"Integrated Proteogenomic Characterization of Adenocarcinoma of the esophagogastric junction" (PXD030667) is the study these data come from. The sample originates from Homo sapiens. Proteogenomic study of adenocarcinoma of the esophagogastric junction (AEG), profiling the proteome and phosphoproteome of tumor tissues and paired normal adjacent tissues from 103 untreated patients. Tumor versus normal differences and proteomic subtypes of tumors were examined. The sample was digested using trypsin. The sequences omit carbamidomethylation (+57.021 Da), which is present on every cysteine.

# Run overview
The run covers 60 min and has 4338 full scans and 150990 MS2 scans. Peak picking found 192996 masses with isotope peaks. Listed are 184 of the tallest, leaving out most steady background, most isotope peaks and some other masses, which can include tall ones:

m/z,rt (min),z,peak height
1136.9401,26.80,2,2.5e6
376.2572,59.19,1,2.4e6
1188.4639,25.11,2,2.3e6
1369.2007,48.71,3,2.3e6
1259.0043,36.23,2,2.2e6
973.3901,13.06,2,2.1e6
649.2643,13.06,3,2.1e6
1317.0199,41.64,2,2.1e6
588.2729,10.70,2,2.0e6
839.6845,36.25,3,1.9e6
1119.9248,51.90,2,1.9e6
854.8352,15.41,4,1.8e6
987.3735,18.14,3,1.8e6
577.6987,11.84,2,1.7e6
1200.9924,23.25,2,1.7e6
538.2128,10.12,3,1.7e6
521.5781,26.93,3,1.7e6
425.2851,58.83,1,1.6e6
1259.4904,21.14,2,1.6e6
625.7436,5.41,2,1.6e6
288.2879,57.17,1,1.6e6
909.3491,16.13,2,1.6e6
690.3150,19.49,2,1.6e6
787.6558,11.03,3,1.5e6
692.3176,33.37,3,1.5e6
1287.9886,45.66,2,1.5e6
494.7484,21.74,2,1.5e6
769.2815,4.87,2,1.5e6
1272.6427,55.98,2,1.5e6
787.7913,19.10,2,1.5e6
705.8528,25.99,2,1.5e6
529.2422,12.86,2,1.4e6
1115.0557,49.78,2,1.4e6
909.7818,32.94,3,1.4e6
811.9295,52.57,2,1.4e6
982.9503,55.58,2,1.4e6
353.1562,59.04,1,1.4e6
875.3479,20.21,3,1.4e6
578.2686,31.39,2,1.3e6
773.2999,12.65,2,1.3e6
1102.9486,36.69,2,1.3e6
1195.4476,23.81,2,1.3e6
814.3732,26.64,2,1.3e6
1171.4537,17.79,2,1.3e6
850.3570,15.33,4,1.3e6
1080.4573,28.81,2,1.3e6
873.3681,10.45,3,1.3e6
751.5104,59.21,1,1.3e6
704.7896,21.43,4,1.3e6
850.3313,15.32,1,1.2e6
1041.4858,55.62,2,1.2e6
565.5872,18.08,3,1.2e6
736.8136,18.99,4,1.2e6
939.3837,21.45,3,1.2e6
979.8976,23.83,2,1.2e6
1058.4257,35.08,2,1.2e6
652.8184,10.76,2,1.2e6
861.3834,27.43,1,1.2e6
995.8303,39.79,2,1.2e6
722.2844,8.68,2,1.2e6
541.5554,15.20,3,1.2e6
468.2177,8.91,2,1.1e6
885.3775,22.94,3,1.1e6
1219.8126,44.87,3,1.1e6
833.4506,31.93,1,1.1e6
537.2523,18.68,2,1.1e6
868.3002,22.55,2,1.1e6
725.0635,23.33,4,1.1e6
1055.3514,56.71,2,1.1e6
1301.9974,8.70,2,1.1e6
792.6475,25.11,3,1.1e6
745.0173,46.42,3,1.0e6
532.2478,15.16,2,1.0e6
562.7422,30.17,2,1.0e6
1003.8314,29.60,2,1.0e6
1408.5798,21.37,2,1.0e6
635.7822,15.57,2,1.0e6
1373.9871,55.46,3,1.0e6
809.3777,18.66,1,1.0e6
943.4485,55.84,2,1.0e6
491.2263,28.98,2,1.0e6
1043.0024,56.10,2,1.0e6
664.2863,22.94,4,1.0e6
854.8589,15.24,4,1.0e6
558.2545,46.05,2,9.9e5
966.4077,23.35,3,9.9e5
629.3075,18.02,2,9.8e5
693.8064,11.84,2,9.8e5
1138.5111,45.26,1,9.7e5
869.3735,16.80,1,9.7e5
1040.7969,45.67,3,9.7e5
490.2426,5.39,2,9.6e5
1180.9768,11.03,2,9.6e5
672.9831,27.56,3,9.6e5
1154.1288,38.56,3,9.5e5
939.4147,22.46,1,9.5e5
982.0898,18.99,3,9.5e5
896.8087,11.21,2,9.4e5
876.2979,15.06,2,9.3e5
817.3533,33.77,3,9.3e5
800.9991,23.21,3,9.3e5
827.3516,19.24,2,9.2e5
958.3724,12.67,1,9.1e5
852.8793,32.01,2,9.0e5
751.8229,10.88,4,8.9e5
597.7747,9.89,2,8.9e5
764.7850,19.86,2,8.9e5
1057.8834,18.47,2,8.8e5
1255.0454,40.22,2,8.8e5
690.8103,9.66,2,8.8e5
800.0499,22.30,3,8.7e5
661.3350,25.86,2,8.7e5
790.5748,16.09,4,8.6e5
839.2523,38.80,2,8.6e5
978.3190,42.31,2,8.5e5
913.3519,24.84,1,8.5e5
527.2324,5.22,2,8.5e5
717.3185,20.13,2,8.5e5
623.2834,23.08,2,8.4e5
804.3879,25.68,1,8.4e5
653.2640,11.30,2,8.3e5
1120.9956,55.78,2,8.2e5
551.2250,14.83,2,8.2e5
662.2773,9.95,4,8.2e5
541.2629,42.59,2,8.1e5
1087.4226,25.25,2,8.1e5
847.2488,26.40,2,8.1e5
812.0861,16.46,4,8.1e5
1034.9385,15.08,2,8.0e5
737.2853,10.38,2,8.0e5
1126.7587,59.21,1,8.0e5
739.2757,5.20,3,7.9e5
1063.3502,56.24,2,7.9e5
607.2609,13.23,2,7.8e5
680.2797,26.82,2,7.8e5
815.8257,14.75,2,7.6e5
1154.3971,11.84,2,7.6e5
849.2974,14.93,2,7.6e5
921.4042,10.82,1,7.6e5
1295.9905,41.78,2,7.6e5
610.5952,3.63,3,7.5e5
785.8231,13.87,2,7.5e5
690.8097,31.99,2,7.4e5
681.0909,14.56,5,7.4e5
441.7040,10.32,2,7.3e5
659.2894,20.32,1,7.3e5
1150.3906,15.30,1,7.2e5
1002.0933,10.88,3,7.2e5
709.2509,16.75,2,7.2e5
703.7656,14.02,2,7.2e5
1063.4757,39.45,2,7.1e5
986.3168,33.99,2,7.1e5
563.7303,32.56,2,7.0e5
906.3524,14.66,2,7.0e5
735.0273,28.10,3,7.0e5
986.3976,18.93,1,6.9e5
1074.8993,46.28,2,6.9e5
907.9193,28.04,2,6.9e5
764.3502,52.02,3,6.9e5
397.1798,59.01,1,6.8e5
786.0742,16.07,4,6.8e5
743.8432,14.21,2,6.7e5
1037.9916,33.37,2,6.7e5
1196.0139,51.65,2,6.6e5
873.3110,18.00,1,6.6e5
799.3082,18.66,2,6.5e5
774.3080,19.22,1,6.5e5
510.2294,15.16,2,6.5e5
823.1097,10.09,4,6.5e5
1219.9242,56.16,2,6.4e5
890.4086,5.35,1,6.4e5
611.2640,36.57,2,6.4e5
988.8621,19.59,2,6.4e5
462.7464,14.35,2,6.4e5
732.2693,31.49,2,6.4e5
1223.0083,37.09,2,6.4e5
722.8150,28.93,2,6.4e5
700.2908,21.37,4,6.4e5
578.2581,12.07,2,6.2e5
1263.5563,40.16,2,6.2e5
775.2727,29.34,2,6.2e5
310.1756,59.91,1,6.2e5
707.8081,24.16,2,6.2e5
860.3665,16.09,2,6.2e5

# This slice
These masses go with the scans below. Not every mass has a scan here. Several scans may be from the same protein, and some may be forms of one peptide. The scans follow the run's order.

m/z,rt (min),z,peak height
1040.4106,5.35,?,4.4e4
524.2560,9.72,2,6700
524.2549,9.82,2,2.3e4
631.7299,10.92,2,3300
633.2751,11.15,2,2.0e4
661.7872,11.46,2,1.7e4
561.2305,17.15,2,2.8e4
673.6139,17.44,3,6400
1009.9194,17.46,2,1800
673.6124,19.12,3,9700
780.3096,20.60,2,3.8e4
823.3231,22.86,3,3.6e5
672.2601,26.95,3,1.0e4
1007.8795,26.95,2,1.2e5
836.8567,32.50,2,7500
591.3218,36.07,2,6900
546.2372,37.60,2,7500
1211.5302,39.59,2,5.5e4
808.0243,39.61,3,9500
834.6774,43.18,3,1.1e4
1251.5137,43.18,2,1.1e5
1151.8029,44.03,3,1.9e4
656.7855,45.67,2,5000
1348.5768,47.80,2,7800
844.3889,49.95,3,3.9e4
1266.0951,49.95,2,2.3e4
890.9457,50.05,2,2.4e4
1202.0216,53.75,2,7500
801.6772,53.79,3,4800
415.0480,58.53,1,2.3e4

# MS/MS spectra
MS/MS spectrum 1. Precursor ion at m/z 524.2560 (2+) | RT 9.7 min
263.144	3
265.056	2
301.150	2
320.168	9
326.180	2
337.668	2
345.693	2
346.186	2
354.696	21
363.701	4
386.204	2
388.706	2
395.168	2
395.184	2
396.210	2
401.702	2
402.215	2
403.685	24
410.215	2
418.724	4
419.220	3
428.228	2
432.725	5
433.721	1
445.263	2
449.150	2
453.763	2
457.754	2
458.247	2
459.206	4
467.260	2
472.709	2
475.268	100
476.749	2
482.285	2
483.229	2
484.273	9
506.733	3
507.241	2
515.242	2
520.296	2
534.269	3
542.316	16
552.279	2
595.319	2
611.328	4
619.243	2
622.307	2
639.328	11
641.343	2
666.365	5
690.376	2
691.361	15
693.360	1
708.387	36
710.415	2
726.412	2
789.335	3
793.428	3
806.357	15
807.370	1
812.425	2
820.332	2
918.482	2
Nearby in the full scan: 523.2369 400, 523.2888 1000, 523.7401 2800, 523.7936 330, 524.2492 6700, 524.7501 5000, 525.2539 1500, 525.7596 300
Peaks accounted for: 445.263 is y3 +NRR, 542.316 is y4 +P, 806.357 is y6 +PS[Phospho], 403.685 is y6 2+, 428.228 is y3-NH3, 263.144 is y4-NH3 2+, 611.328 is y5-H3PO4, 708.387 is y6-H3PO4, 789.335 is y6-NH3, 354.696 is y6-H3PO4 2+, 395.168 is y6-NH3 2+, 418.724 is y7-H3PO4 2+, 459.206 is y7-NH3 2+, 475.268 is precursor-H3PO4 2+, 265.056 is internal PS[Phospho]
Peptide candidates:
1) LQPS[Phospho]PNRR: confident, 98%
Source protein: Arf-GAP with SH3 domain, ANK repeat and PH domain-containing protein 2 (ASAP2, O43150)

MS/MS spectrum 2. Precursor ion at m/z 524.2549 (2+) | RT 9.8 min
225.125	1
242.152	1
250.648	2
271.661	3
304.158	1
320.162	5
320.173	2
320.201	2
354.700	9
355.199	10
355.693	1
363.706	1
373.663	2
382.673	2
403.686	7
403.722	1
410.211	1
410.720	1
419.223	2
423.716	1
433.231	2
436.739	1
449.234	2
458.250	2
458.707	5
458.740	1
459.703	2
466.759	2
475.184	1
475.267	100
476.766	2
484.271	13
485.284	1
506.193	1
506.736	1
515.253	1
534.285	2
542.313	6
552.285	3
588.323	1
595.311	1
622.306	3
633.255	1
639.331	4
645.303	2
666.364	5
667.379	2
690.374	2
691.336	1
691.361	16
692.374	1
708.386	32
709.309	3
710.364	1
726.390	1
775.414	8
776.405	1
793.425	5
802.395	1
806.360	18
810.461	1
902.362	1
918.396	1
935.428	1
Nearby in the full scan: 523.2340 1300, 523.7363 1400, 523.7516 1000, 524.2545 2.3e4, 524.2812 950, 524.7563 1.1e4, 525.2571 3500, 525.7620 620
The same precursor as scan 1 and at about the same time. Recurring here: that scan's y4, y6 and y6 2+.
Peaks accounted for: 542.313 is y4, 271.661 is y4 2+, 709.309 is y5 +S[Phospho], 806.360 is y6 +P, 403.686 is y6 2+, 242.152 is b2 +LQ, 506.193 is b4 +PS[Phospho], 708.386 is y6-H3PO4, 354.700 is y6-H3PO4 2+, 458.707 is y7-H2O 2+, 225.125 is b2-NH3, 775.414 is b7-H3PO4, 475.267 is precursor-H3PO4 2+, 515.253 is precursor-H2O 2+
Peptide candidates:
1) LQPS[Phospho]PNRR: probable, 95%
Source protein: Arf-GAP with SH3 domain, ANK repeat and PH domain-containing protein 2 (ASAP2, O43150)

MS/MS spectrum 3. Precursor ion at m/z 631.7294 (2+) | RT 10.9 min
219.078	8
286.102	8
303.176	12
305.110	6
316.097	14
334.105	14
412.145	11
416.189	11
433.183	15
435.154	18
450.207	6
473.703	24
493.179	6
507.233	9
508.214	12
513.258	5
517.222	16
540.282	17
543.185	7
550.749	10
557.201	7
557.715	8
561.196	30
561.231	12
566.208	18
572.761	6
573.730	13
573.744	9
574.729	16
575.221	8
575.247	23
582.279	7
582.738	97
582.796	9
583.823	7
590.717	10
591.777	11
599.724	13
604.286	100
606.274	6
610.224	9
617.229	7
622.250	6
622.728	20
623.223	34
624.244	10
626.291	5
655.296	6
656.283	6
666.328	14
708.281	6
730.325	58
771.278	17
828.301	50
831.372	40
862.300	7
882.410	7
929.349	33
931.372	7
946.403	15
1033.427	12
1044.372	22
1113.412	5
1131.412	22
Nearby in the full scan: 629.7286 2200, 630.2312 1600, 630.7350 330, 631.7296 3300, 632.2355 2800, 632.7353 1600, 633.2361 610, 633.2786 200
Peaks accounted for: 303.176 is y2 +QR, 450.207 is y3 +M[Oxidation], 507.233 is y4 +G, 604.286 is y5 +P, 771.278 is y6 +S[Phospho], 828.301 is y7 +G, 929.349 is y8 +T, 1044.372 is y9 +D, 1131.412 is y10 +S, 566.208 is y10 2+, 219.078 is b2 +MS, 334.105 is b3 +D, 435.154 is b4 +T, 433.183 is y3-NH3, 540.282 is y5-CH4SO, 730.325 is y7-H3PO4, 831.372 is y8-H3PO4, 416.189 is y8-H3PO4 2+, 946.403 is y9-H3PO4, 473.703 is y9-H3PO4 2+, 1033.427 is y10-H3PO4, 1113.412 is y10-H2O, 517.222 is y10-H3PO4 2+, 557.201 is y10-H2O 2+, 316.097 is b3-H2O, 561.196 is b6-H3PO4, 862.300 is b9-H3PO4, 582.738 is precursor-H3PO4 2+, 599.724 is precursor-CH4SO 2+, 622.728 is precursor-H2O 2+, 623.223 is precursor-NH3 2+
Peptide candidates:
1) MSDTGS[Phospho]PGM[Oxidation]QR: confident, 99%
Source protein: Kinesin-like protein KIF1B (KIF1B, O60333)

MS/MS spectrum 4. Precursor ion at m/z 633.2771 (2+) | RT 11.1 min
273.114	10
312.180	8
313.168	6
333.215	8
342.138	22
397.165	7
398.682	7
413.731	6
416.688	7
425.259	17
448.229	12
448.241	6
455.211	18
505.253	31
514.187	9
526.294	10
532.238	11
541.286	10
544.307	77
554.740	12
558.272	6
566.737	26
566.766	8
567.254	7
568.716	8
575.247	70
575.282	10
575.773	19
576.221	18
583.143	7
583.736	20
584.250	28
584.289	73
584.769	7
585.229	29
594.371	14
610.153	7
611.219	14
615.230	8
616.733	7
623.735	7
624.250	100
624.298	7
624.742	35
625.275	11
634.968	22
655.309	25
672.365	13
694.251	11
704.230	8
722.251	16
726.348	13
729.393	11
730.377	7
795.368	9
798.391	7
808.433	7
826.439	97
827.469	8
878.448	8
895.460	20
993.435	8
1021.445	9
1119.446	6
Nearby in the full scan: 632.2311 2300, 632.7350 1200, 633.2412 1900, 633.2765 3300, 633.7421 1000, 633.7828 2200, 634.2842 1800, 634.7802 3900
Peaks accounted for: 333.215 is y3 +SVK, 544.307 is y5 +PN, 672.365 is y6 +Q, 729.393 is y7 +G, 826.439 is y8 +P, 413.731 is y8 2+, 993.435 is y9 +S[Phospho], 722.251 is b7, 1119.446 is b11, 526.294 is y5-H2O, 808.433 is y8-H2O, 895.460 is y9-H3PO4, 448.241 is y9-H3PO4 2+, 505.253 is y10-H3PO4 2+, 342.138 is b4-H3PO4, 704.230 is b7-H2O, 694.251 is a7, 584.289 is precursor-H3PO4 2+
Peptide candidates:
1) ASNS[Phospho]PGQPNSVK: confident, 99%
Source protein: RNA-binding protein 25 (RBM25, P49756)

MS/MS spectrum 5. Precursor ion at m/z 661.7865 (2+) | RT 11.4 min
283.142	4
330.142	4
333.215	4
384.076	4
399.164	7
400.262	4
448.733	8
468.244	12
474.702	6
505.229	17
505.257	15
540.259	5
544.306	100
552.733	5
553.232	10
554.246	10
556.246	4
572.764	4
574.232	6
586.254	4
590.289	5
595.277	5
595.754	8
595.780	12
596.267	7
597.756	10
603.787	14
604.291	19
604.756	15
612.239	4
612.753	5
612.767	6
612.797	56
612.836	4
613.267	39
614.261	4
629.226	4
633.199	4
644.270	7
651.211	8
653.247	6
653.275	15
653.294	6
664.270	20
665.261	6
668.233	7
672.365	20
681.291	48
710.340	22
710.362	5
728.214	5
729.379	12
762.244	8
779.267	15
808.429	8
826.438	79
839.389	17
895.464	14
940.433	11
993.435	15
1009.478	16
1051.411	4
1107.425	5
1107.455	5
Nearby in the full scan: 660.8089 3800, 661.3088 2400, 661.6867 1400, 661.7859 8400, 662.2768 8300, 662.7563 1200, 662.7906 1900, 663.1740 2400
Compared with scan 4, the neutral mass is about 57.02 Da heavier. Shared peaks include that scan's y3, y5, y6, y7, y8 and y9. Moved by the same mass: that scan's b7 to 779.267 (b8 here).
Peaks accounted for: 333.215 is y3 +SVK, 544.306 is y5 +PN, 672.365 is y6 +Q, 729.379 is y7 +G, 826.438 is y8 +P, 993.435 is y9 +S[Phospho], 554.246 is y10 2+ +N, 597.756 is y11 2+ +S, 330.142 is b4, 651.211 is b7 +S[Phospho]PG, 779.267 is b8 +Q, 808.429 is y8-H2O, 895.464 is y9-H3PO4, 505.257 is y10-H3PO4 2+, 399.164 is b5-H3PO4, 553.232 is b7-H3PO4, 633.199 is b7-H2O, 681.291 is b8-H3PO4, 762.244 is b8-NH3, 612.797 is precursor-H3PO4 2+, 653.275 is precursor-NH3 2+
Peptide candidates:
1) GASNS[Phospho]PGQPNSVK: confident, 99%
Source protein: RNA-binding protein 25 (RBM25, P49756)

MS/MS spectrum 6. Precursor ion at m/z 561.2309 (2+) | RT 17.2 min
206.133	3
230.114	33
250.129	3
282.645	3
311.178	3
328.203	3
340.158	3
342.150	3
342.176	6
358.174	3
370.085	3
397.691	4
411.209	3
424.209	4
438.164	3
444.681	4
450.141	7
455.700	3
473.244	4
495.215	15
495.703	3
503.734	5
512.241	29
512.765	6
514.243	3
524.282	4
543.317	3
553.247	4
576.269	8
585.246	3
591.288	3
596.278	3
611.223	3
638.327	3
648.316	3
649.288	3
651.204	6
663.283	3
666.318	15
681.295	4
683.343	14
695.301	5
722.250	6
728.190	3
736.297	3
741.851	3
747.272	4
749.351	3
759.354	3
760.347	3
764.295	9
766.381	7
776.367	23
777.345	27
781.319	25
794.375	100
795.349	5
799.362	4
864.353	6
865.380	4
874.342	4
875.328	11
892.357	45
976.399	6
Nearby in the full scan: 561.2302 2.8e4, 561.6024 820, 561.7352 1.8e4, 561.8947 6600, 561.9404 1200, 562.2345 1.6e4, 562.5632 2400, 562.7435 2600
Peaks accounted for: 230.114 is y2 +PN, 358.174 is y3 +Q, 512.241 is y5 +PG, 764.295 is b8, 892.357 is b9 +Q, 495.215 is y5-NH3, 695.301 is y7-H3PO4, 666.318 is b8-H3PO4, 747.272 is b8-NH3, 794.375 is b9-H3PO4, 874.342 is b9-H2O, 875.328 is b9-NH3, 450.141 is internal S[Phospho]PGQ
Peptide candidates:
1) LGASNS[Phospho]PGQPN: possible, 55%
2) other: possible, 45%
Source protein: RNA-binding protein 25 (RBM25, P49756), if the peptide is right

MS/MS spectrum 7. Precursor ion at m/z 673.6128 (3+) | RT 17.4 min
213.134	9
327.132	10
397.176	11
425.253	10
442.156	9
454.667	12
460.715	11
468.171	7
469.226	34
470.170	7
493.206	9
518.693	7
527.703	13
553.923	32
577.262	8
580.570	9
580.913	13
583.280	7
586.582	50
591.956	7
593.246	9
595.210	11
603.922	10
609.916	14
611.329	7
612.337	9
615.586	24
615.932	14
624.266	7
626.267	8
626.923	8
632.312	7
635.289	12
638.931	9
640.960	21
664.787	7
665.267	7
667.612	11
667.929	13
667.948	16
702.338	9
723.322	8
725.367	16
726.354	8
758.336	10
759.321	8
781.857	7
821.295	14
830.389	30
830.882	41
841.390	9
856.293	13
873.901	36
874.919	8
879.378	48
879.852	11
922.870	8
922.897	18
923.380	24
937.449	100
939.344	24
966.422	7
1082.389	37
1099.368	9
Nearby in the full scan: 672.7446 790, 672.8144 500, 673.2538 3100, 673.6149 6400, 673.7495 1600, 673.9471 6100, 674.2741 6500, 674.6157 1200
Peaks accounted for: 213.134 is y3 2+ +HLR, 611.329 is y5 +DA, 725.367 is y6 +N, 937.449 is y8 +PD, 469.226 is y8 2+, 879.378 is y14 2+, 586.582 is y14 3+, 922.897 is y15 2+ +S, 966.422 is y16 2+ +S, 856.293 is b7, 1082.389 is b9 +PE, 922.870 is b16 2+, 460.715 is y8-NH3 2+, 781.857 is y13-H3PO4 2+, 830.389 is y14-H3PO4 2+, 873.901 is y15-H3PO4 2+, 758.336 is b7-H3PO4, 468.171 is b8-H2O 2+, 640.960 is precursor-H3PO4 3+, 667.612 is precursor-H2O 3+, 667.948 is precursor-NH3 3+, 327.132 is internal PDN, 442.156 is internal PDND, 595.210 is internal PCRT[Phospho], 821.295 is internal PCRT[Phospho]PE
Peptide candidates:
1) SSSPCRT[Phospho]PEPDNDAHLR: confident, 99%
Source protein: Ubiquitin carboxyl-terminal hydrolase 20 (USP20, Q9Y2K6)

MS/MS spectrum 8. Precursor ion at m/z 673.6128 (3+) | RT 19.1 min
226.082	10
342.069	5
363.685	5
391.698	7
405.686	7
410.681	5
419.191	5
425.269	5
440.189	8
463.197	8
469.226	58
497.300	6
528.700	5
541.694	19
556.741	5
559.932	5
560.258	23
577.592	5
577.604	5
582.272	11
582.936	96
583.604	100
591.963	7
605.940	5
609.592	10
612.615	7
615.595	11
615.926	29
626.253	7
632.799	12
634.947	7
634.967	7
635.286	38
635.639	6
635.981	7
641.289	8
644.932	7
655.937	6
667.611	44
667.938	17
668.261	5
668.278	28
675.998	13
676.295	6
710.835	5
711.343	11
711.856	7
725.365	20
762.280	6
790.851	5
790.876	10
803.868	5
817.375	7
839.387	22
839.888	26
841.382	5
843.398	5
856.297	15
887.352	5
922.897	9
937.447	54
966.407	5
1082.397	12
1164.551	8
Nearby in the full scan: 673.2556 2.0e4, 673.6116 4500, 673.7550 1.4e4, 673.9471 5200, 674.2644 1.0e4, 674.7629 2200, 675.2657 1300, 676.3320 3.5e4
Same precursor as scan 7, but 2 min later. A modification may sit on another residue here, which would move the fragments between the two sites. The peaks in common include that scan's b7, b9, y6, y8, y8 2+, y15 2+ and y16 2+.
Peaks accounted for: 425.269 is y3 +HLR, 725.365 is y6 +NDA, 937.447 is y8 +PD, 469.226 is y8 2+, 582.272 is y10 2+ +PE, 632.799 is y11 2+ +T, 790.876 is y13 2+ +CR, 839.387 is y14 2+ +P, 559.932 is y14 3+, 922.897 is y15 2+ +S[Phospho], 615.595 is y15 3+, 966.407 is y16 2+ +S, 342.069 is b3 +SSS[Phospho], 856.297 is b7, 1082.397 is b9 +PE, 541.694 is b9 2+, 762.280 is b13 2+, 667.611 is precursor-H2O 3+, 667.938 is precursor-NH3 3+, 668.278 is precursor-NH3 3+ M+1, 839.888 is y14 2+ M+1
Peptide candidates:
1) SSS[Phospho]PCRTPEPDNDAHLR: likely, 80%
2) SS[Phospho]SPCRTPEPDNDAHLR: unlikely, 15%
These differ only in where the modification sits.
Source protein: Ubiquitin carboxyl-terminal hydrolase 20 (USP20, Q9Y2K6)

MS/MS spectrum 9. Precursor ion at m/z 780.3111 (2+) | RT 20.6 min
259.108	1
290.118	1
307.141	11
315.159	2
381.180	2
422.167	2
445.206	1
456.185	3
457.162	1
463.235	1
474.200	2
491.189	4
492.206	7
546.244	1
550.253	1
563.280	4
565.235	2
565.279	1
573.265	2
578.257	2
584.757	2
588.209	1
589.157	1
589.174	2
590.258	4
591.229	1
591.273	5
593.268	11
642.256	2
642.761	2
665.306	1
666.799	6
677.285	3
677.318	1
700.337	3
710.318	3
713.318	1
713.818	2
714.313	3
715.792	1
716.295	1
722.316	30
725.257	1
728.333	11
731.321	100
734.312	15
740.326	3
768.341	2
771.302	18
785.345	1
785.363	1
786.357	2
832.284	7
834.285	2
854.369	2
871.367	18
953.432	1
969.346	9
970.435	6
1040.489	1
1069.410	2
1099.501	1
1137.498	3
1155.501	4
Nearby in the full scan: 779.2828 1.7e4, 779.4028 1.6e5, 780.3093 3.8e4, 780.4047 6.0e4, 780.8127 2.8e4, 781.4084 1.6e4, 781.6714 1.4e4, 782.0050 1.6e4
Peaks accounted for: 307.141 is y2 +CK, 422.167 is y3 +D, 589.174 is y4 +S[Phospho], 832.284 is y7 +GSV, 969.346 is y8 +H, 642.256 is y11 2+ +SQV, 715.792 is y12 2+ +F, 492.206 is b4, 591.273 is b5 +V, 728.333 is b6 +H, 785.363 is b7 +G, 290.118 is y2-NH3, 491.189 is y4-H3PO4, 590.258 is y5-H3PO4, 677.285 is y6-H3PO4, 734.312 is y7-H3PO4, 871.367 is y8-H3PO4, 970.435 is y9-H3PO4, 593.268 is y11-H3PO4 2+, 666.799 is y12-H3PO4 2+, 259.108 is b2-H2O, 474.200 is b4-H2O, 573.265 is b5-H2O, 710.318 is b6-H2O, 768.341 is b7-NH3, 854.369 is b8-H2O, 953.432 is b9-H2O, 1040.489 is b10-H3PO4, 1155.501 is b11-H3PO4, 578.257 is b11-H3PO4 2+, 563.280 is a5, 700.337 is a6, 731.321 is precursor-H3PO4 2+, 771.302 is precursor-H2O 2+, 642.761 is y11 2+ M+1, 716.295 is y12 2+ M+1
Peptide candidates:
1) EFSQVHGSVS[Phospho]DCK: probable, 90%
2) EFSQVHGS[Phospho]VSDCK: unlikely, 10%
These differ only in where the modification sits.
Source protein: Kinesin-like protein KIF1B (KIF1B, O60333)

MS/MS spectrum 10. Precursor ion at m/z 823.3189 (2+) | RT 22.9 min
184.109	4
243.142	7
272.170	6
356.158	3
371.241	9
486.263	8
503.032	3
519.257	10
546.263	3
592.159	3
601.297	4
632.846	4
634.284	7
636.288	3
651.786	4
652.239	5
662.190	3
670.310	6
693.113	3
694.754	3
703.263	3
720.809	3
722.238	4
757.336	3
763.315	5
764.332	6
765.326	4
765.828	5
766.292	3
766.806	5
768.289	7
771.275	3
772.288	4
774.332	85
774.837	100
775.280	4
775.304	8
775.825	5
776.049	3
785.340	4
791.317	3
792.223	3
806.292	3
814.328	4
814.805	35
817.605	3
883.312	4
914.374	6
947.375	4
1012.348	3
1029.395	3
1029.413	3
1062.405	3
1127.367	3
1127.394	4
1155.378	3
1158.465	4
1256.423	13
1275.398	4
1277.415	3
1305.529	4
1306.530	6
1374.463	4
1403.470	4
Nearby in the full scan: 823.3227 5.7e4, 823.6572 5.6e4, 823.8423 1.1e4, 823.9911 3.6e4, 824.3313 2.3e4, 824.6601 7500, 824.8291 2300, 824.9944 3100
Peaks accounted for: 272.170 is y2 +PR, 371.241 is y3 +V, 486.263 is y4 +D, 601.297 is y5 +D, 768.289 is y6 +S[Phospho], 883.312 is y7 +D, 1012.348 is y8 +E, 1127.394 is y9 +D, 1256.423 is y10 +E, 1403.470 is y11 +F, 766.292 is y12 2+ +K, 243.142 is b2 +NK, 519.257 is b4 +FE, 634.284 is b5 +D, 763.315 is b6 +E, 1275.398 is b10, 1374.463 is b11 +V, 670.310 is y6-H3PO4, 785.340 is y7-H3PO4, 914.374 is y8-H3PO4, 1029.413 is y9-H3PO4, 1158.465 is y10-H3PO4, 1305.529 is y11-H3PO4, 947.375 is b8-H3PO4, 1062.405 is b9-H3PO4, 774.332 is precursor-H3PO4 2+, 814.328 is precursor-H2O 2+, 814.805 is precursor-NH3 2+, 774.837 is precursor-H3PO4 2+ M+1, 1306.530 is y11-H3PO4 M+1
Peptide candidates:
1) NKFEDEDS[Phospho]DDVPR: confident, 99%
Source protein: RNA-binding protein 25 (RBM25, P49756)

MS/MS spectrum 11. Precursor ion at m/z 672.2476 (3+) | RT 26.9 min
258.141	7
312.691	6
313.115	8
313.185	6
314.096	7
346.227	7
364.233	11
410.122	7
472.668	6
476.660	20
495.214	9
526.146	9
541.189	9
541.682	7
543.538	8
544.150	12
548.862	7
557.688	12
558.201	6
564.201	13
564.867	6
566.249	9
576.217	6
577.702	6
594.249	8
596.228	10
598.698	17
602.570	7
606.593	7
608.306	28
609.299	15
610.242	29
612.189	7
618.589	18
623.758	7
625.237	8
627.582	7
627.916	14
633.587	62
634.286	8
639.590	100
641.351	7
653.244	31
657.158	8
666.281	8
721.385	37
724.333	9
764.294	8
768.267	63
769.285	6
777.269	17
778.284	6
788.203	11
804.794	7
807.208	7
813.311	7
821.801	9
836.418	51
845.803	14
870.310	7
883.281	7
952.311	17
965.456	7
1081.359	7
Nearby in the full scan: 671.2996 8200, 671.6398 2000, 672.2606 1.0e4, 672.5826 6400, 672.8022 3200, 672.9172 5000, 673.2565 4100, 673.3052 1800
Peaks accounted for: 653.244 is y5, 768.267 is y6 +D, 883.281 is y7 +D, 364.233 is b3 +LLH, 608.306 is b5 +ED, 721.385 is b6 +L, 836.418 is b7 +D, 965.456 is b8 +E, 870.310 is b14 2+, 258.141 is y2-H2O, 952.311 is y8-H3PO4, 476.660 is y8-H3PO4 2+, 1081.359 is y9-H3PO4, 541.189 is y9-H3PO4 2+, 598.698 is y10-H3PO4 2+, 777.269 is y13-H3PO4 2+, 845.803 is y14-H3PO4 2+, 346.227 is b3-H2O, 639.590 is precursor-H3PO4 3+
Peptide candidates:
1) LLHEDLDES[Phospho]DDDM[Oxidation]DEK: confident, 99%
Source protein: Arf-GAP with SH3 domain, ANK repeat and PH domain-containing protein 2 (ASAP2, O43150)

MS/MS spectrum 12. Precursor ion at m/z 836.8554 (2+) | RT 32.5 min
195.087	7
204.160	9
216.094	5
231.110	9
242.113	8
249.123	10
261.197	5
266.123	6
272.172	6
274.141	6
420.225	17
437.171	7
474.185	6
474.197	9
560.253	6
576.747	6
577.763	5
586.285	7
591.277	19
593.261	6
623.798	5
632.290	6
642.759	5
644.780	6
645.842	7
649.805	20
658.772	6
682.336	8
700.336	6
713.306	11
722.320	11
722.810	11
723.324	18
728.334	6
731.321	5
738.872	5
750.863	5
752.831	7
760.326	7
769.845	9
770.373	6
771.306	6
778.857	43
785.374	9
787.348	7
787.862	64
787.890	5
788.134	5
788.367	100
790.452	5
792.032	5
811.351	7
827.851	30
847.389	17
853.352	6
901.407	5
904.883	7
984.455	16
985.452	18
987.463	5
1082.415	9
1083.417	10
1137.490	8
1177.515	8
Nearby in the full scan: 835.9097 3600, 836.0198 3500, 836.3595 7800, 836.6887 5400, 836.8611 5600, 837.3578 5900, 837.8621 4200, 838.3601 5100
Peaks accounted for: 420.225 is y3 +CKL, 1082.415 is y9, 591.277 is b5, 728.334 is b6 +H, 771.306 is b13 2+, 847.389 is y8-H3PO4, 984.455 is y9-H3PO4, 649.805 is y12-H3PO4 2+, 474.197 is b4-H2O, 722.320 is b13-H3PO4 2+, 249.123 is a2, 700.336 is a6, 787.862 is precursor-H3PO4 2+, 827.851 is precursor-H2O 2+, 788.367 is precursor-H3PO4 2+ M+1, 985.452 is y9-H3PO4 M+1, 1083.417 is y9 M+1
Peptide candidates:
1) EFSQVHGSVS[Phospho]DCKL: possible, 45%
2) EFSQVHGS[Phospho]VSDCKL: unlikely, 35%
3) other: unlikely, 20%
These differ only in where the modification sits.
Source protein: Kinesin-like protein KIF1B (KIF1B, O60333), if the peptide is right

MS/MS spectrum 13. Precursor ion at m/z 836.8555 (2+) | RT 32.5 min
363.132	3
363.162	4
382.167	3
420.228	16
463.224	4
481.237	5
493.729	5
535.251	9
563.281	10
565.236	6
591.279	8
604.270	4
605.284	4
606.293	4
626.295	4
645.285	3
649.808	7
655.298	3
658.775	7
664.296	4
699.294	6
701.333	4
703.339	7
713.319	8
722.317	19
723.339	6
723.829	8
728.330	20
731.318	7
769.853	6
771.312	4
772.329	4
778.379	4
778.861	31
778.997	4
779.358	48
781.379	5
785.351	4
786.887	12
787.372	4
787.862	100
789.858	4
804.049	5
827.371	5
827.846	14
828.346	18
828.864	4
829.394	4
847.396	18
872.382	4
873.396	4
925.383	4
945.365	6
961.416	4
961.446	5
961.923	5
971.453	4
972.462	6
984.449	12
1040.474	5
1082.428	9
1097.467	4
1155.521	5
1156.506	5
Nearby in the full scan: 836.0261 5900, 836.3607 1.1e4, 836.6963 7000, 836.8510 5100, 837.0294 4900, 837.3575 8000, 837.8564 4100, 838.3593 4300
Against scan 9, the neutral mass is about 113.09 Da heavier. Recurring here: scan 9's b5, b6 and b7. Moved by the same mass, divided by the ion's charge: that scan's y2 to 420.228 (y3 here), y3 to 535.251 (y4 here), y7 to 945.365 (y8 here), y8 to 1082.428 (y9 here), y12 2+ to 772.329 (y13 2+ here).
Peaks accounted for: 420.228 is y3 +CKL, 535.251 is y4 +D, 945.365 is y8, 1082.428 is y9 +H, 772.329 is y13 2+, 591.279 is b5, 728.330 is b6 +H, 785.351 is b7 +G, 872.382 is b8 +S, 971.453 is b9 +V, 771.312 is b13 2+, 604.270 is y5-H3PO4, 703.339 is y6-H3PO4, 847.396 is y8-H3PO4, 984.449 is y9-H3PO4, 606.293 is y11-H3PO4 2+, 649.808 is y12-H3PO4 2+, 723.339 is y13-H3PO4 2+, 1040.474 is b10-H3PO4, 722.317 is b13-H3PO4 2+, 563.281 is a5, 787.862 is precursor-H3PO4 2+, 827.846 is precursor-H2O 2+, 828.346 is precursor-NH3 2+, 363.162 is internal FSQ
Peptide candidates:
1) EFSQVHGSVS[Phospho]DCKL: confident, 99%
Source protein: Kinesin-like protein KIF1B (KIF1B, O60333)

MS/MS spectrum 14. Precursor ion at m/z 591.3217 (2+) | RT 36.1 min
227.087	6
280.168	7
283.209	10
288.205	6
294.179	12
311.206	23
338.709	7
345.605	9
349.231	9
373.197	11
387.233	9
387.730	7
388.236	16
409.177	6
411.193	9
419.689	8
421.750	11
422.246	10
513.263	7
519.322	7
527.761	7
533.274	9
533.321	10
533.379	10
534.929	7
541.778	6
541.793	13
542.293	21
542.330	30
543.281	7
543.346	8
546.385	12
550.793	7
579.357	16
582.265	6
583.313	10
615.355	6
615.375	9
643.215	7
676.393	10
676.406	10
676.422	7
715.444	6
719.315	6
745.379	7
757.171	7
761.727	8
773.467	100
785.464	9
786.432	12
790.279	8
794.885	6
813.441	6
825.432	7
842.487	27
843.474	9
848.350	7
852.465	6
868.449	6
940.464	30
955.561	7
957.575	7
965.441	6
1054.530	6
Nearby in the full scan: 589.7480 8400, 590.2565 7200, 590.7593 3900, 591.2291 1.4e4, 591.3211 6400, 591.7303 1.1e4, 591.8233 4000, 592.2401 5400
Peaks accounted for: 579.357 is y5, 676.422 is y6 +P, 338.709 is y6 2+, 773.467 is y7 +P, 387.233 is y7 2+, 940.464 is y8 +S[Phospho], 409.177 is b3 +KLS[Phospho], 813.441 is b7, 842.487 is y8-H3PO4, 421.750 is y8-H3PO4 2+, 955.561 is y9-H3PO4, 311.206 is b3-H3PO4, 715.444 is b7-H3PO4, 542.330 is precursor-H3PO4 2+
Peptide candidates:
1) KLS[Phospho]PPPLPPR: confident, 99%
Source protein: Phosphatidylinositol 4-phosphate 3-kinase C2 domain-containing subunit beta (PIK3C2B, O00750)

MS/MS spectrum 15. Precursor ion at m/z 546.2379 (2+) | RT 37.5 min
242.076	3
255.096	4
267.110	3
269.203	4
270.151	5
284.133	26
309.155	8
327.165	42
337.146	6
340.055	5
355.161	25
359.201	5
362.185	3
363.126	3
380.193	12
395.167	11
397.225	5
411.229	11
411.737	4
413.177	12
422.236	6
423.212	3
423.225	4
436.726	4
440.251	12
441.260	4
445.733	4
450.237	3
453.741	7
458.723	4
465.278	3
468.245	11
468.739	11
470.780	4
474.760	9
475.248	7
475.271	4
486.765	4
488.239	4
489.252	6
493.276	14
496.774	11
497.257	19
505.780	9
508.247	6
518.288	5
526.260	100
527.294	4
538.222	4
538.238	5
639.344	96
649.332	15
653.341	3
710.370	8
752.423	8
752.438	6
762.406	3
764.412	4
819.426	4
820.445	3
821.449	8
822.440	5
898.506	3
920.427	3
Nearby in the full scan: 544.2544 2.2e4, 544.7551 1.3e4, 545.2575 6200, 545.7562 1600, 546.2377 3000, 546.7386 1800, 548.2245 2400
Peaks accounted for: 284.133 is y2 +HQ, 413.177 is y3 +E, 526.260 is y4 +L, 639.344 is y5 +I, 752.438 is y6 +L, 340.055 is b3 +GDS[Phospho], 267.110 is y2-NH3, 395.167 is y3-H2O, 508.247 is y4-H2O, 821.449 is y7-H3PO4, 411.229 is y7-H3PO4 2+, 468.739 is y8-H3PO4 2+, 242.076 is b3-H3PO4, 355.161 is b4-H3PO4, 468.245 is b5-H3PO4, 710.370 is b7-H3PO4, 497.257 is precursor-H3PO4 2+, 380.193 is internal LEH, 493.276 is internal ILEH
Peptide candidates:
1) GDS[Phospho]LILEHQ: confident, 99%
Source protein: Kinesin-like protein KIF1B (KIF1B, O60333)

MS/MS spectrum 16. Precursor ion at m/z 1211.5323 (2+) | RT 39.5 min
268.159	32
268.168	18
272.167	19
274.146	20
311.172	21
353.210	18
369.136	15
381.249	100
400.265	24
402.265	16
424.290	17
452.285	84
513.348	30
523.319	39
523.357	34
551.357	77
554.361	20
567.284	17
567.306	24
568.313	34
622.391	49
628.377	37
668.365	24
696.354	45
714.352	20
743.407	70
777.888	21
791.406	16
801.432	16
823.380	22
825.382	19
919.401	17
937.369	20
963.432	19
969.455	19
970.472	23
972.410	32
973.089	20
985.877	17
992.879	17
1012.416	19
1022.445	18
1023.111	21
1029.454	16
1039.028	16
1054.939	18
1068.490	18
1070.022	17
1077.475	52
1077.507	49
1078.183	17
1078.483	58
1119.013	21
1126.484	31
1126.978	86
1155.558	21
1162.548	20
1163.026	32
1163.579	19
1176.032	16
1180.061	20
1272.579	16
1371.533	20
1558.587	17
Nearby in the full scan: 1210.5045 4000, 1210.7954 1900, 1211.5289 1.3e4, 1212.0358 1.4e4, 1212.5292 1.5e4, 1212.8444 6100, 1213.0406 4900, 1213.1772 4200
Peaks accounted for: 272.167 is y2 +PR, 400.265 is y3 +K, 513.348 is y4 +L, 628.377 is y5 +D, 743.407 is y6 +D, 1126.484 is y20 2+, 1176.032 is y21 2+ +V, 268.168 is b3 +AVP, 381.249 is b4 +I, 452.285 is b5 +A, 551.357 is b6 +V, 622.391 is b7 +A, 969.455 is y8-H2O, 1272.579 is y11-H3PO4, 972.410 is y18-H3PO4 2+, 1012.416 is y18-H2O 2+, 1077.507 is y20-H3PO4 2+, 424.290 is a5, 523.357 is a6, 1162.548 is precursor-H3PO4 2+
Peptide candidates:
1) AVPIAVADEGESES[Phospho]EDDDLKPR: probable, 85%
2) AVPIAVADEGES[Phospho]ESEDDDLKPR: unlikely, 10%
These differ only in where the modification sits.
Source protein: Ubiquitin carboxyl-terminal hydrolase 20 (USP20, Q9Y2K6)

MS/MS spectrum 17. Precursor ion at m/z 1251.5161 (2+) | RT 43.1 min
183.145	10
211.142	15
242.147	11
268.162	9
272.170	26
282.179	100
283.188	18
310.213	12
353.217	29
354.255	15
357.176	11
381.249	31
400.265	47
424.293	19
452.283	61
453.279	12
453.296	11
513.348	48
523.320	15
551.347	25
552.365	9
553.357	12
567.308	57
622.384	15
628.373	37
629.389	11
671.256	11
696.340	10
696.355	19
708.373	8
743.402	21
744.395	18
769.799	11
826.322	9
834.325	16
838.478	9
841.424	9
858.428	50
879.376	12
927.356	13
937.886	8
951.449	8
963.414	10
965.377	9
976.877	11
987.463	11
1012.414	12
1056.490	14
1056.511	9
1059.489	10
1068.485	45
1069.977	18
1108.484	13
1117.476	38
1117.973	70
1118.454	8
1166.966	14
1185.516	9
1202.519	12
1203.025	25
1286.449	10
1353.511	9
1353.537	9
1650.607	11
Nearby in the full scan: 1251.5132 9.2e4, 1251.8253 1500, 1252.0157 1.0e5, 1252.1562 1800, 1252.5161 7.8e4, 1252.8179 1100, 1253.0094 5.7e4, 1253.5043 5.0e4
Relative to scan 16, the neutral mass is about 79.97 Da heavier. Shared peaks include scan 16's b5, b6, b7, y2, y3, y4, y5 and y6.
Peaks accounted for: 272.170 is y2 +PR, 400.265 is y3 +K, 513.348 is y4 +L, 628.373 is y5 +D, 743.402 is y6 +D, 858.428 is y7 +D, 987.463 is y8 +E, 268.162 is b3 +AVP, 381.249 is b4 +I, 452.283 is b5 +A, 551.347 is b6 +V, 622.384 is b7 +A, 1056.490 is y9-H3PO4, 1185.516 is y10-H3PO4, 769.799 is y13-H3PO4 2+, 834.325 is y14-H3PO4 2+, 927.356 is y16-H3PO4 2+, 976.877 is y17-H3PO4 2+, 1012.414 is y18-H3PO4 2+, 1117.476 is y20-H3PO4 2+, 1202.519 is precursor-H3PO4 2+, 211.142 is internal PI, 242.147 is internal AVA, 282.179 is internal PIA, 310.213 is internal VPI, 357.176 is internal AVAD, 567.308 is internal PIAVAD, 1117.973 is y20-H3PO4 2+ M+1, 1203.025 is precursor-H3PO4 2+ M+1
Peptide candidates:
1) AVPIAVADEGES[Phospho]ES[Phospho]EDDDLKPR: confident, 99%
Source protein: Ubiquitin carboxyl-terminal hydrolase 20 (USP20, Q9Y2K6)

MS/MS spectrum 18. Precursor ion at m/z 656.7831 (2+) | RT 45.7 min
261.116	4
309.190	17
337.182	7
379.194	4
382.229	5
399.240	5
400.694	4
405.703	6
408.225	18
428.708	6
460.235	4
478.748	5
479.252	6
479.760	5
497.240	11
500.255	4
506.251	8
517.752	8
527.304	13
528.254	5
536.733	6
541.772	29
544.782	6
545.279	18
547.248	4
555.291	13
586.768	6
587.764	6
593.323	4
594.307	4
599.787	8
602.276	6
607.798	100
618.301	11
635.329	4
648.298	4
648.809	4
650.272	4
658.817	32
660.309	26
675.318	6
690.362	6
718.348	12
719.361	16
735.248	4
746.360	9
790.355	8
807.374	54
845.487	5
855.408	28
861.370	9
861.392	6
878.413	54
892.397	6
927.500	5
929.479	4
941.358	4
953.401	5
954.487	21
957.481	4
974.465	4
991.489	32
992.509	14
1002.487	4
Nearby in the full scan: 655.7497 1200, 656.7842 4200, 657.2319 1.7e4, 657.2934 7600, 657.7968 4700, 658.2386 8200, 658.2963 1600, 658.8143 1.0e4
Peaks accounted for: 261.116 is y2 +QN, 497.240 is y4 +HV, 660.309 is y5 +Y, 807.374 is y6 +F, 878.413 is y7 +A, 991.489 is y8 +L, 544.782 is y9 2+ +P, 953.401 is b8, 790.355 is y6-NH3, 861.392 is y7-NH3, 974.465 is y8-NH3, 337.182 is b4-H3PO4, 408.225 is b5-H3PO4, 555.291 is b6-H3PO4, 718.348 is b7-H3PO4, 855.408 is b8-H3PO4, 954.487 is b9-H3PO4, 541.772 is b10-H3PO4 2+, 607.798 is precursor-H3PO4 2+, 528.254 is internal YHVQ
Peptide candidates:
1) GS[Phospho]PLAFYHVQN: confident, 99%
Source protein: Kinesin-like protein KIF1B (KIF1B, O60333)

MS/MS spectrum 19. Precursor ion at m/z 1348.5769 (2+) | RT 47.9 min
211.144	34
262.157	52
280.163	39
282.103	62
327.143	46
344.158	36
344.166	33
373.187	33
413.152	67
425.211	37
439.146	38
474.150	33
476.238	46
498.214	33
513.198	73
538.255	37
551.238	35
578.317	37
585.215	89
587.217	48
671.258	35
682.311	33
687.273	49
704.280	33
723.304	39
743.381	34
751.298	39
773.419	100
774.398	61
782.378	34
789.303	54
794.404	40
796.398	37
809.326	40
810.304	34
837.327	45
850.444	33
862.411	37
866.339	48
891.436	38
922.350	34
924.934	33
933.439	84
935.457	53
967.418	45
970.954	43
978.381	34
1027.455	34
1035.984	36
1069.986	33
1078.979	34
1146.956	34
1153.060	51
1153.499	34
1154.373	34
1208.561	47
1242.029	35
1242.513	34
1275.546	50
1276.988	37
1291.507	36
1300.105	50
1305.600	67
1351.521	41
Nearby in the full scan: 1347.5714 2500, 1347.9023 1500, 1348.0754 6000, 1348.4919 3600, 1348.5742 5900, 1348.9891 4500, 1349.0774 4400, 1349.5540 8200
Peaks accounted for: 476.238 is y4, 773.419 is y7 +PSL, 933.439 is y8 +C, 1208.561 is y11 +SST, 1305.600 is y12 +P, 1242.029 is y23 2+, 837.327 is b8, 282.103 is b3-H2O, 585.215 is b6-H2O, 809.326 is a8
Peptide candidates:
1) DPSESSFSSATLT[Phospho]PSSTCPSLVDSR as its M+1 isotope: unlikely, 15%
2) DPSESSFSSAT[Phospho]LTPSSTCPSLVDSR as its M+1 isotope: unlikely, 10%
3) DPSESS[Phospho]FSSATLTPSSTCPSLVDSR as its M+1 isotope: unlikely, 10%
4) DPS[Phospho]ESSFSSATLTPSSTCPSLVDSR as its M+1 isotope: unlikely, 10%
5) other: possible, 55%
These differ only in where the modification sits.
Source protein: Kinesin-like protein KIF1B (KIF1B, O60333), if the peptide is right

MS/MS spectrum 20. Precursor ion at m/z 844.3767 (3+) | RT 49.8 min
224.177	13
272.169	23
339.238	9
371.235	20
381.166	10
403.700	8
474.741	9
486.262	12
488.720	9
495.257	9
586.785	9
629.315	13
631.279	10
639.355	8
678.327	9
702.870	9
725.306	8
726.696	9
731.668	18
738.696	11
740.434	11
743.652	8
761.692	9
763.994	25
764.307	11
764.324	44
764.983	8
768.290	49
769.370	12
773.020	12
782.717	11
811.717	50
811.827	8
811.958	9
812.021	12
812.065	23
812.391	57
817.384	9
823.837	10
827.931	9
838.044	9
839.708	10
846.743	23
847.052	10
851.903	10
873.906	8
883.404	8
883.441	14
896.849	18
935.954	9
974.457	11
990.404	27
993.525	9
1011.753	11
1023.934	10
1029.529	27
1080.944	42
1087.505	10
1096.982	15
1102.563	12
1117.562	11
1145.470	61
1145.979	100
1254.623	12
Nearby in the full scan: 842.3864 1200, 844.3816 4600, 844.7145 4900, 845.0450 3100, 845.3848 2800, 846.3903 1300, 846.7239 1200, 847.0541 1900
Compared with scan 10, this peptide measures about 885.49 Da heavier. Recurring here: that scan's y2, y3, y4 and y6.
Peaks accounted for: 272.169 is y2 +PR, 371.235 is y3 +V, 486.262 is y4 +D, 768.290 is y6 +S[Phospho]D, 896.849 is y14 2+, 1145.470 is y19 2+, 339.238 is b3 +KLP, 702.870 is b12 2+, 1080.944 is b18 2+, 224.177 is b2-H2O, 873.906 is b15-NH3 2+, 811.717 is precursor-H3PO4 3+, 1145.979 is y19 2+ M+1
Peptide candidates:
1) KLPVDSVFNKFEDEDS[Phospho]DDVPR: probable, 90%
Source protein: RNA-binding protein 25 (RBM25, P49756)

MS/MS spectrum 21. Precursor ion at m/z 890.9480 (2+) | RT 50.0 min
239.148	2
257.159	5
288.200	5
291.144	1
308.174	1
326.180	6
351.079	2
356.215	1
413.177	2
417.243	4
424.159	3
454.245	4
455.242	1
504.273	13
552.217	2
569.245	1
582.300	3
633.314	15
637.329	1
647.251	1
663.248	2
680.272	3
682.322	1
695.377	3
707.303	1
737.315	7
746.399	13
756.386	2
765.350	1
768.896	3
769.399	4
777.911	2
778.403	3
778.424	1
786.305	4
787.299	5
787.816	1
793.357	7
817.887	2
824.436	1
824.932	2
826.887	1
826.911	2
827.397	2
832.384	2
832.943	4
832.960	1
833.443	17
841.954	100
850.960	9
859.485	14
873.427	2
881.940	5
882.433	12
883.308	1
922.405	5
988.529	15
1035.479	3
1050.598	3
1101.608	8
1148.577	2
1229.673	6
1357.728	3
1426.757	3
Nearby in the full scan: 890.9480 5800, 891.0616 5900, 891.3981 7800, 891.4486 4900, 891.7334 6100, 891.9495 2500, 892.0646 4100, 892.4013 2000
Peaks accounted for: 288.200 is y2 +LR, 417.243 is y3 +E, 504.273 is y4 +S, 633.314 is y5 +E, 746.399 is y6 +L, 859.485 is y7 +L, 988.529 is y8 +E, 1101.608 is y9 +L, 1229.673 is y10 +Q, 1357.728 is y11 +Q, 826.887 is y13 2+ +QS[Phospho], 257.159 is b2 +KQ, 424.159 is b3 +S[Phospho], 552.217 is b4 +Q, 680.272 is b5 +Q, 793.357 is b6 +L, 922.405 is b7 +E, 1035.479 is b8 +L, 1148.577 is b9 +L, 1426.757 is y12-H3PO4, 777.911 is y13-H3PO4 2+, 817.887 is y13-H2O 2+, 239.148 is b2-H2O, 326.180 is b3-H3PO4, 454.245 is b4-H3PO4, 582.300 is b5-H3PO4, 663.248 is b5-NH3, 695.377 is b6-H3PO4, 824.436 is b7-H3PO4, 1050.598 is b9-H3PO4, 841.954 is precursor-H3PO4 2+, 881.940 is precursor-H2O 2+, 882.433 is precursor-NH3 2+, 356.215 is internal LEL
Peptide candidates:
1) KQS[Phospho]QQLELLESELR: confident, 99%
Source protein: Plexin-C1 (PLXNC1, O60486)

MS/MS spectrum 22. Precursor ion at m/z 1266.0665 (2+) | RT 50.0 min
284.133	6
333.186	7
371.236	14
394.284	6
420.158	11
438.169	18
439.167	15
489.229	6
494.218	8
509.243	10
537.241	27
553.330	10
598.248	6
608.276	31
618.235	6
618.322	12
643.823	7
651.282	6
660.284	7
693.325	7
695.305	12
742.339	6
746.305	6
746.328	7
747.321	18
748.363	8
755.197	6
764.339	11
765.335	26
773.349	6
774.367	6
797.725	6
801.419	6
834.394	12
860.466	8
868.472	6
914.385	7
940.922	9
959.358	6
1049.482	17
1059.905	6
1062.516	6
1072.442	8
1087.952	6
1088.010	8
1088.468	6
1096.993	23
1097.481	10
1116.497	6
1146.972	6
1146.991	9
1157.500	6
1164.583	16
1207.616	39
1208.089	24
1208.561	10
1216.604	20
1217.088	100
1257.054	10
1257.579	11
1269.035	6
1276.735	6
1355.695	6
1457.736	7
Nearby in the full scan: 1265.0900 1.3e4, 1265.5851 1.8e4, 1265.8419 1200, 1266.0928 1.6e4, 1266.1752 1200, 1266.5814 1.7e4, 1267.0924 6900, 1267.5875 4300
Peaks accounted for: 371.236 is y3 +VPR, 553.330 is b5, 914.385 is y8-H3PO4, 940.922 is y16-H3PO4 2+, 1087.952 is y18-H2O 2+, 1072.442 is b18-NH3 2+, 1217.088 is precursor-H3PO4 2+, 1257.054 is precursor-H2O 2+, 1257.579 is precursor-NH3 2+
Peptide candidates:
1) KLPVDSVFNKFEDEDS[Phospho]DDVPR: possible, 50%
2) KLPVDS[Phospho]VFNKFEDEDSDDVPR: unlikely, 10%
3) other: possible, 40%
These differ only in where the modification sits.
Source protein: RNA-binding protein 25 (RBM25, P49756), if the peptide is right

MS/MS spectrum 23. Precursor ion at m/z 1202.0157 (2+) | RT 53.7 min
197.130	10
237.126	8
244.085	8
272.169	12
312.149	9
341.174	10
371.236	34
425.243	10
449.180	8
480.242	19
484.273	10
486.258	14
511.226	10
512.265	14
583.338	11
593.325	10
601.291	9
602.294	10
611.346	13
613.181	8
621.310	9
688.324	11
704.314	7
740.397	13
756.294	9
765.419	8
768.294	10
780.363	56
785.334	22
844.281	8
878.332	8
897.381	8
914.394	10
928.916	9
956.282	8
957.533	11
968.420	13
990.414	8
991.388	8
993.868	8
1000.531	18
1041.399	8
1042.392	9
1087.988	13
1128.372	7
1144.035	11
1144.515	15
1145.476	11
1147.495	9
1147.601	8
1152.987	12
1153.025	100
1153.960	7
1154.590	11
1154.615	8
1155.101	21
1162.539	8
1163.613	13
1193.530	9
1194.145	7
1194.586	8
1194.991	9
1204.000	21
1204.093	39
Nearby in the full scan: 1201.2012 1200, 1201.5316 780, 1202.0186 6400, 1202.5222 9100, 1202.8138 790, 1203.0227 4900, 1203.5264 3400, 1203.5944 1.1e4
Compared with scan 20, this peptide measures about 128.09 Da lighter. Shared peaks include that scan's y2, y3, y4, y6 and y19 2+.
Peaks accounted for: 272.169 is y2 +PR, 371.236 is y3 +V, 486.258 is y4 +D, 601.291 is y5 +D, 768.294 is y6 +S[Phospho], 1145.476 is y19 2+, 425.243 is b4, 512.265 is b5 +S, 611.346 is b6 +V, 1000.531 is b9 +FNK, 1147.601 is b10 +F, 785.334 is y7-H3PO4, 914.394 is y8-H3PO4, 897.381 is y15-H3PO4 2+, 593.325 is b6-H2O, 740.397 is b7-H2O, 484.273 is a5, 583.338 is a6, 1153.025 is precursor-H3PO4 2+, 1193.530 is precursor-NH3 2+
Peptide candidates:
1) LPVDSVFNKFEDEDS[Phospho]DDVPR: confident, 99%
Source protein: RNA-binding protein 25 (RBM25, P49756)

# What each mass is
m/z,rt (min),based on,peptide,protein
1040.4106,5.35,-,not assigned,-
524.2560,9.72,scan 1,LQPS[Phospho]PNRR,ASAP2
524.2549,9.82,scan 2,LQPS[Phospho]PNRR,ASAP2
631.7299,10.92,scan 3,MSDTGS[Phospho]PGM[Oxidation]QR,KIF1B
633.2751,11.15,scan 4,ASNS[Phospho]PGQPNSVK,RBM25
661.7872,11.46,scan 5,GASNS[Phospho]PGQPNSVK,RBM25
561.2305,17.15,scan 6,LGASNS[Phospho]PGQPN (uncertain),"RBM25, if the peptide is right"
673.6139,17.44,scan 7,SSSPCRT[Phospho]PEPDNDAHLR,USP20
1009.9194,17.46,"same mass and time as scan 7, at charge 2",SSSPCRT[Phospho]PEPDNDAHLR,USP20
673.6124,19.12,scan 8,SSS[Phospho]PCRTPEPDNDAHLR (site uncertain),USP20
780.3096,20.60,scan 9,EFSQVHGSVS[Phospho]DCK (site uncertain),KIF1B
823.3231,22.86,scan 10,NKFEDEDS[Phospho]DDVPR,RBM25
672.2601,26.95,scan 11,LLHEDLDES[Phospho]DDDM[Oxidation]DEK,ASAP2
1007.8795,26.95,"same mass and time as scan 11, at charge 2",LLHEDLDES[Phospho]DDDM[Oxidation]DEK,ASAP2
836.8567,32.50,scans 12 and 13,EFSQVHGSVS[Phospho]DCKL,KIF1B
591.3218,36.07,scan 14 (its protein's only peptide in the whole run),KLS[Phospho]PPPLPPR,PIK3C2B (rests on one peptide)
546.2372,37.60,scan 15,GDS[Phospho]LILEHQ,KIF1B
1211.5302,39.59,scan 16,AVPIAVADEGESES[Phospho]EDDDLKPR (site uncertain),USP20
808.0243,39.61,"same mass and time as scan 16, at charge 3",AVPIAVADEGESES[Phospho]EDDDLKPR (site uncertain),USP20
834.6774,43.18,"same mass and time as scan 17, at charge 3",AVPIAVADEGES[Phospho]ES[Phospho]EDDDLKPR,USP20
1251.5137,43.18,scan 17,AVPIAVADEGES[Phospho]ES[Phospho]EDDDLKPR,USP20
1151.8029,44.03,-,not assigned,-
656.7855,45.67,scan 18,GS[Phospho]PLAFYHVQN,KIF1B
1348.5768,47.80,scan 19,DPSESSFSSATLT[Phospho]PSSTCPSLVDSR as its M+1 isotope (only a guess),"KIF1B, if the peptide is right"
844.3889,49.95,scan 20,KLPVDSVFNKFEDEDS[Phospho]DDVPR,RBM25
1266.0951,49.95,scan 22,KLPVDSVFNKFEDEDS[Phospho]DDVPR (only a guess),"RBM25, if the peptide is right"
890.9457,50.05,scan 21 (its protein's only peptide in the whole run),KQS[Phospho]QQLELLESELR,PLXNC1 (rests on one peptide)
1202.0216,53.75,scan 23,LPVDSVFNKFEDEDS[Phospho]DDVPR,RBM25
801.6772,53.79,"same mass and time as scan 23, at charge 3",LPVDSVFNKFEDEDS[Phospho]DDVPR,RBM25
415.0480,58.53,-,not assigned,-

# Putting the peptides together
- Scans 1, 2 and 11: 2 peptides of Arf-GAP with SH3 domain, ANK repeat and PH domain-containing protein 2 (ASAP2, O43150). These scans cover residues 693-716 of its 1006 residues.
- Scans 3, 9, 13, 15 and 18: 5 peptides of Kinesin-like protein KIF1B (KIF1B, O60333). These scans cover residues 1161-1171, 1449-1459, 1485-1493 and 1596-1609 of its 1816 residues. Scans 12 and 19 may belong here too.
- Scans 4, 5, 10, 20 and 23: 5 peptides of RNA-binding protein 25 (RBM25, P49756). These scans cover residues 673-685 and 688-708 of its 843 residues. Scans 6 and 22 may belong here too.
- Scans 7, 8, 16 and 17: 2 peptides of Ubiquitin carboxyl-terminal hydrolase 20 (USP20, Q9Y2K6). These scans cover residues 121-142 and 371-387 of its 914 residues.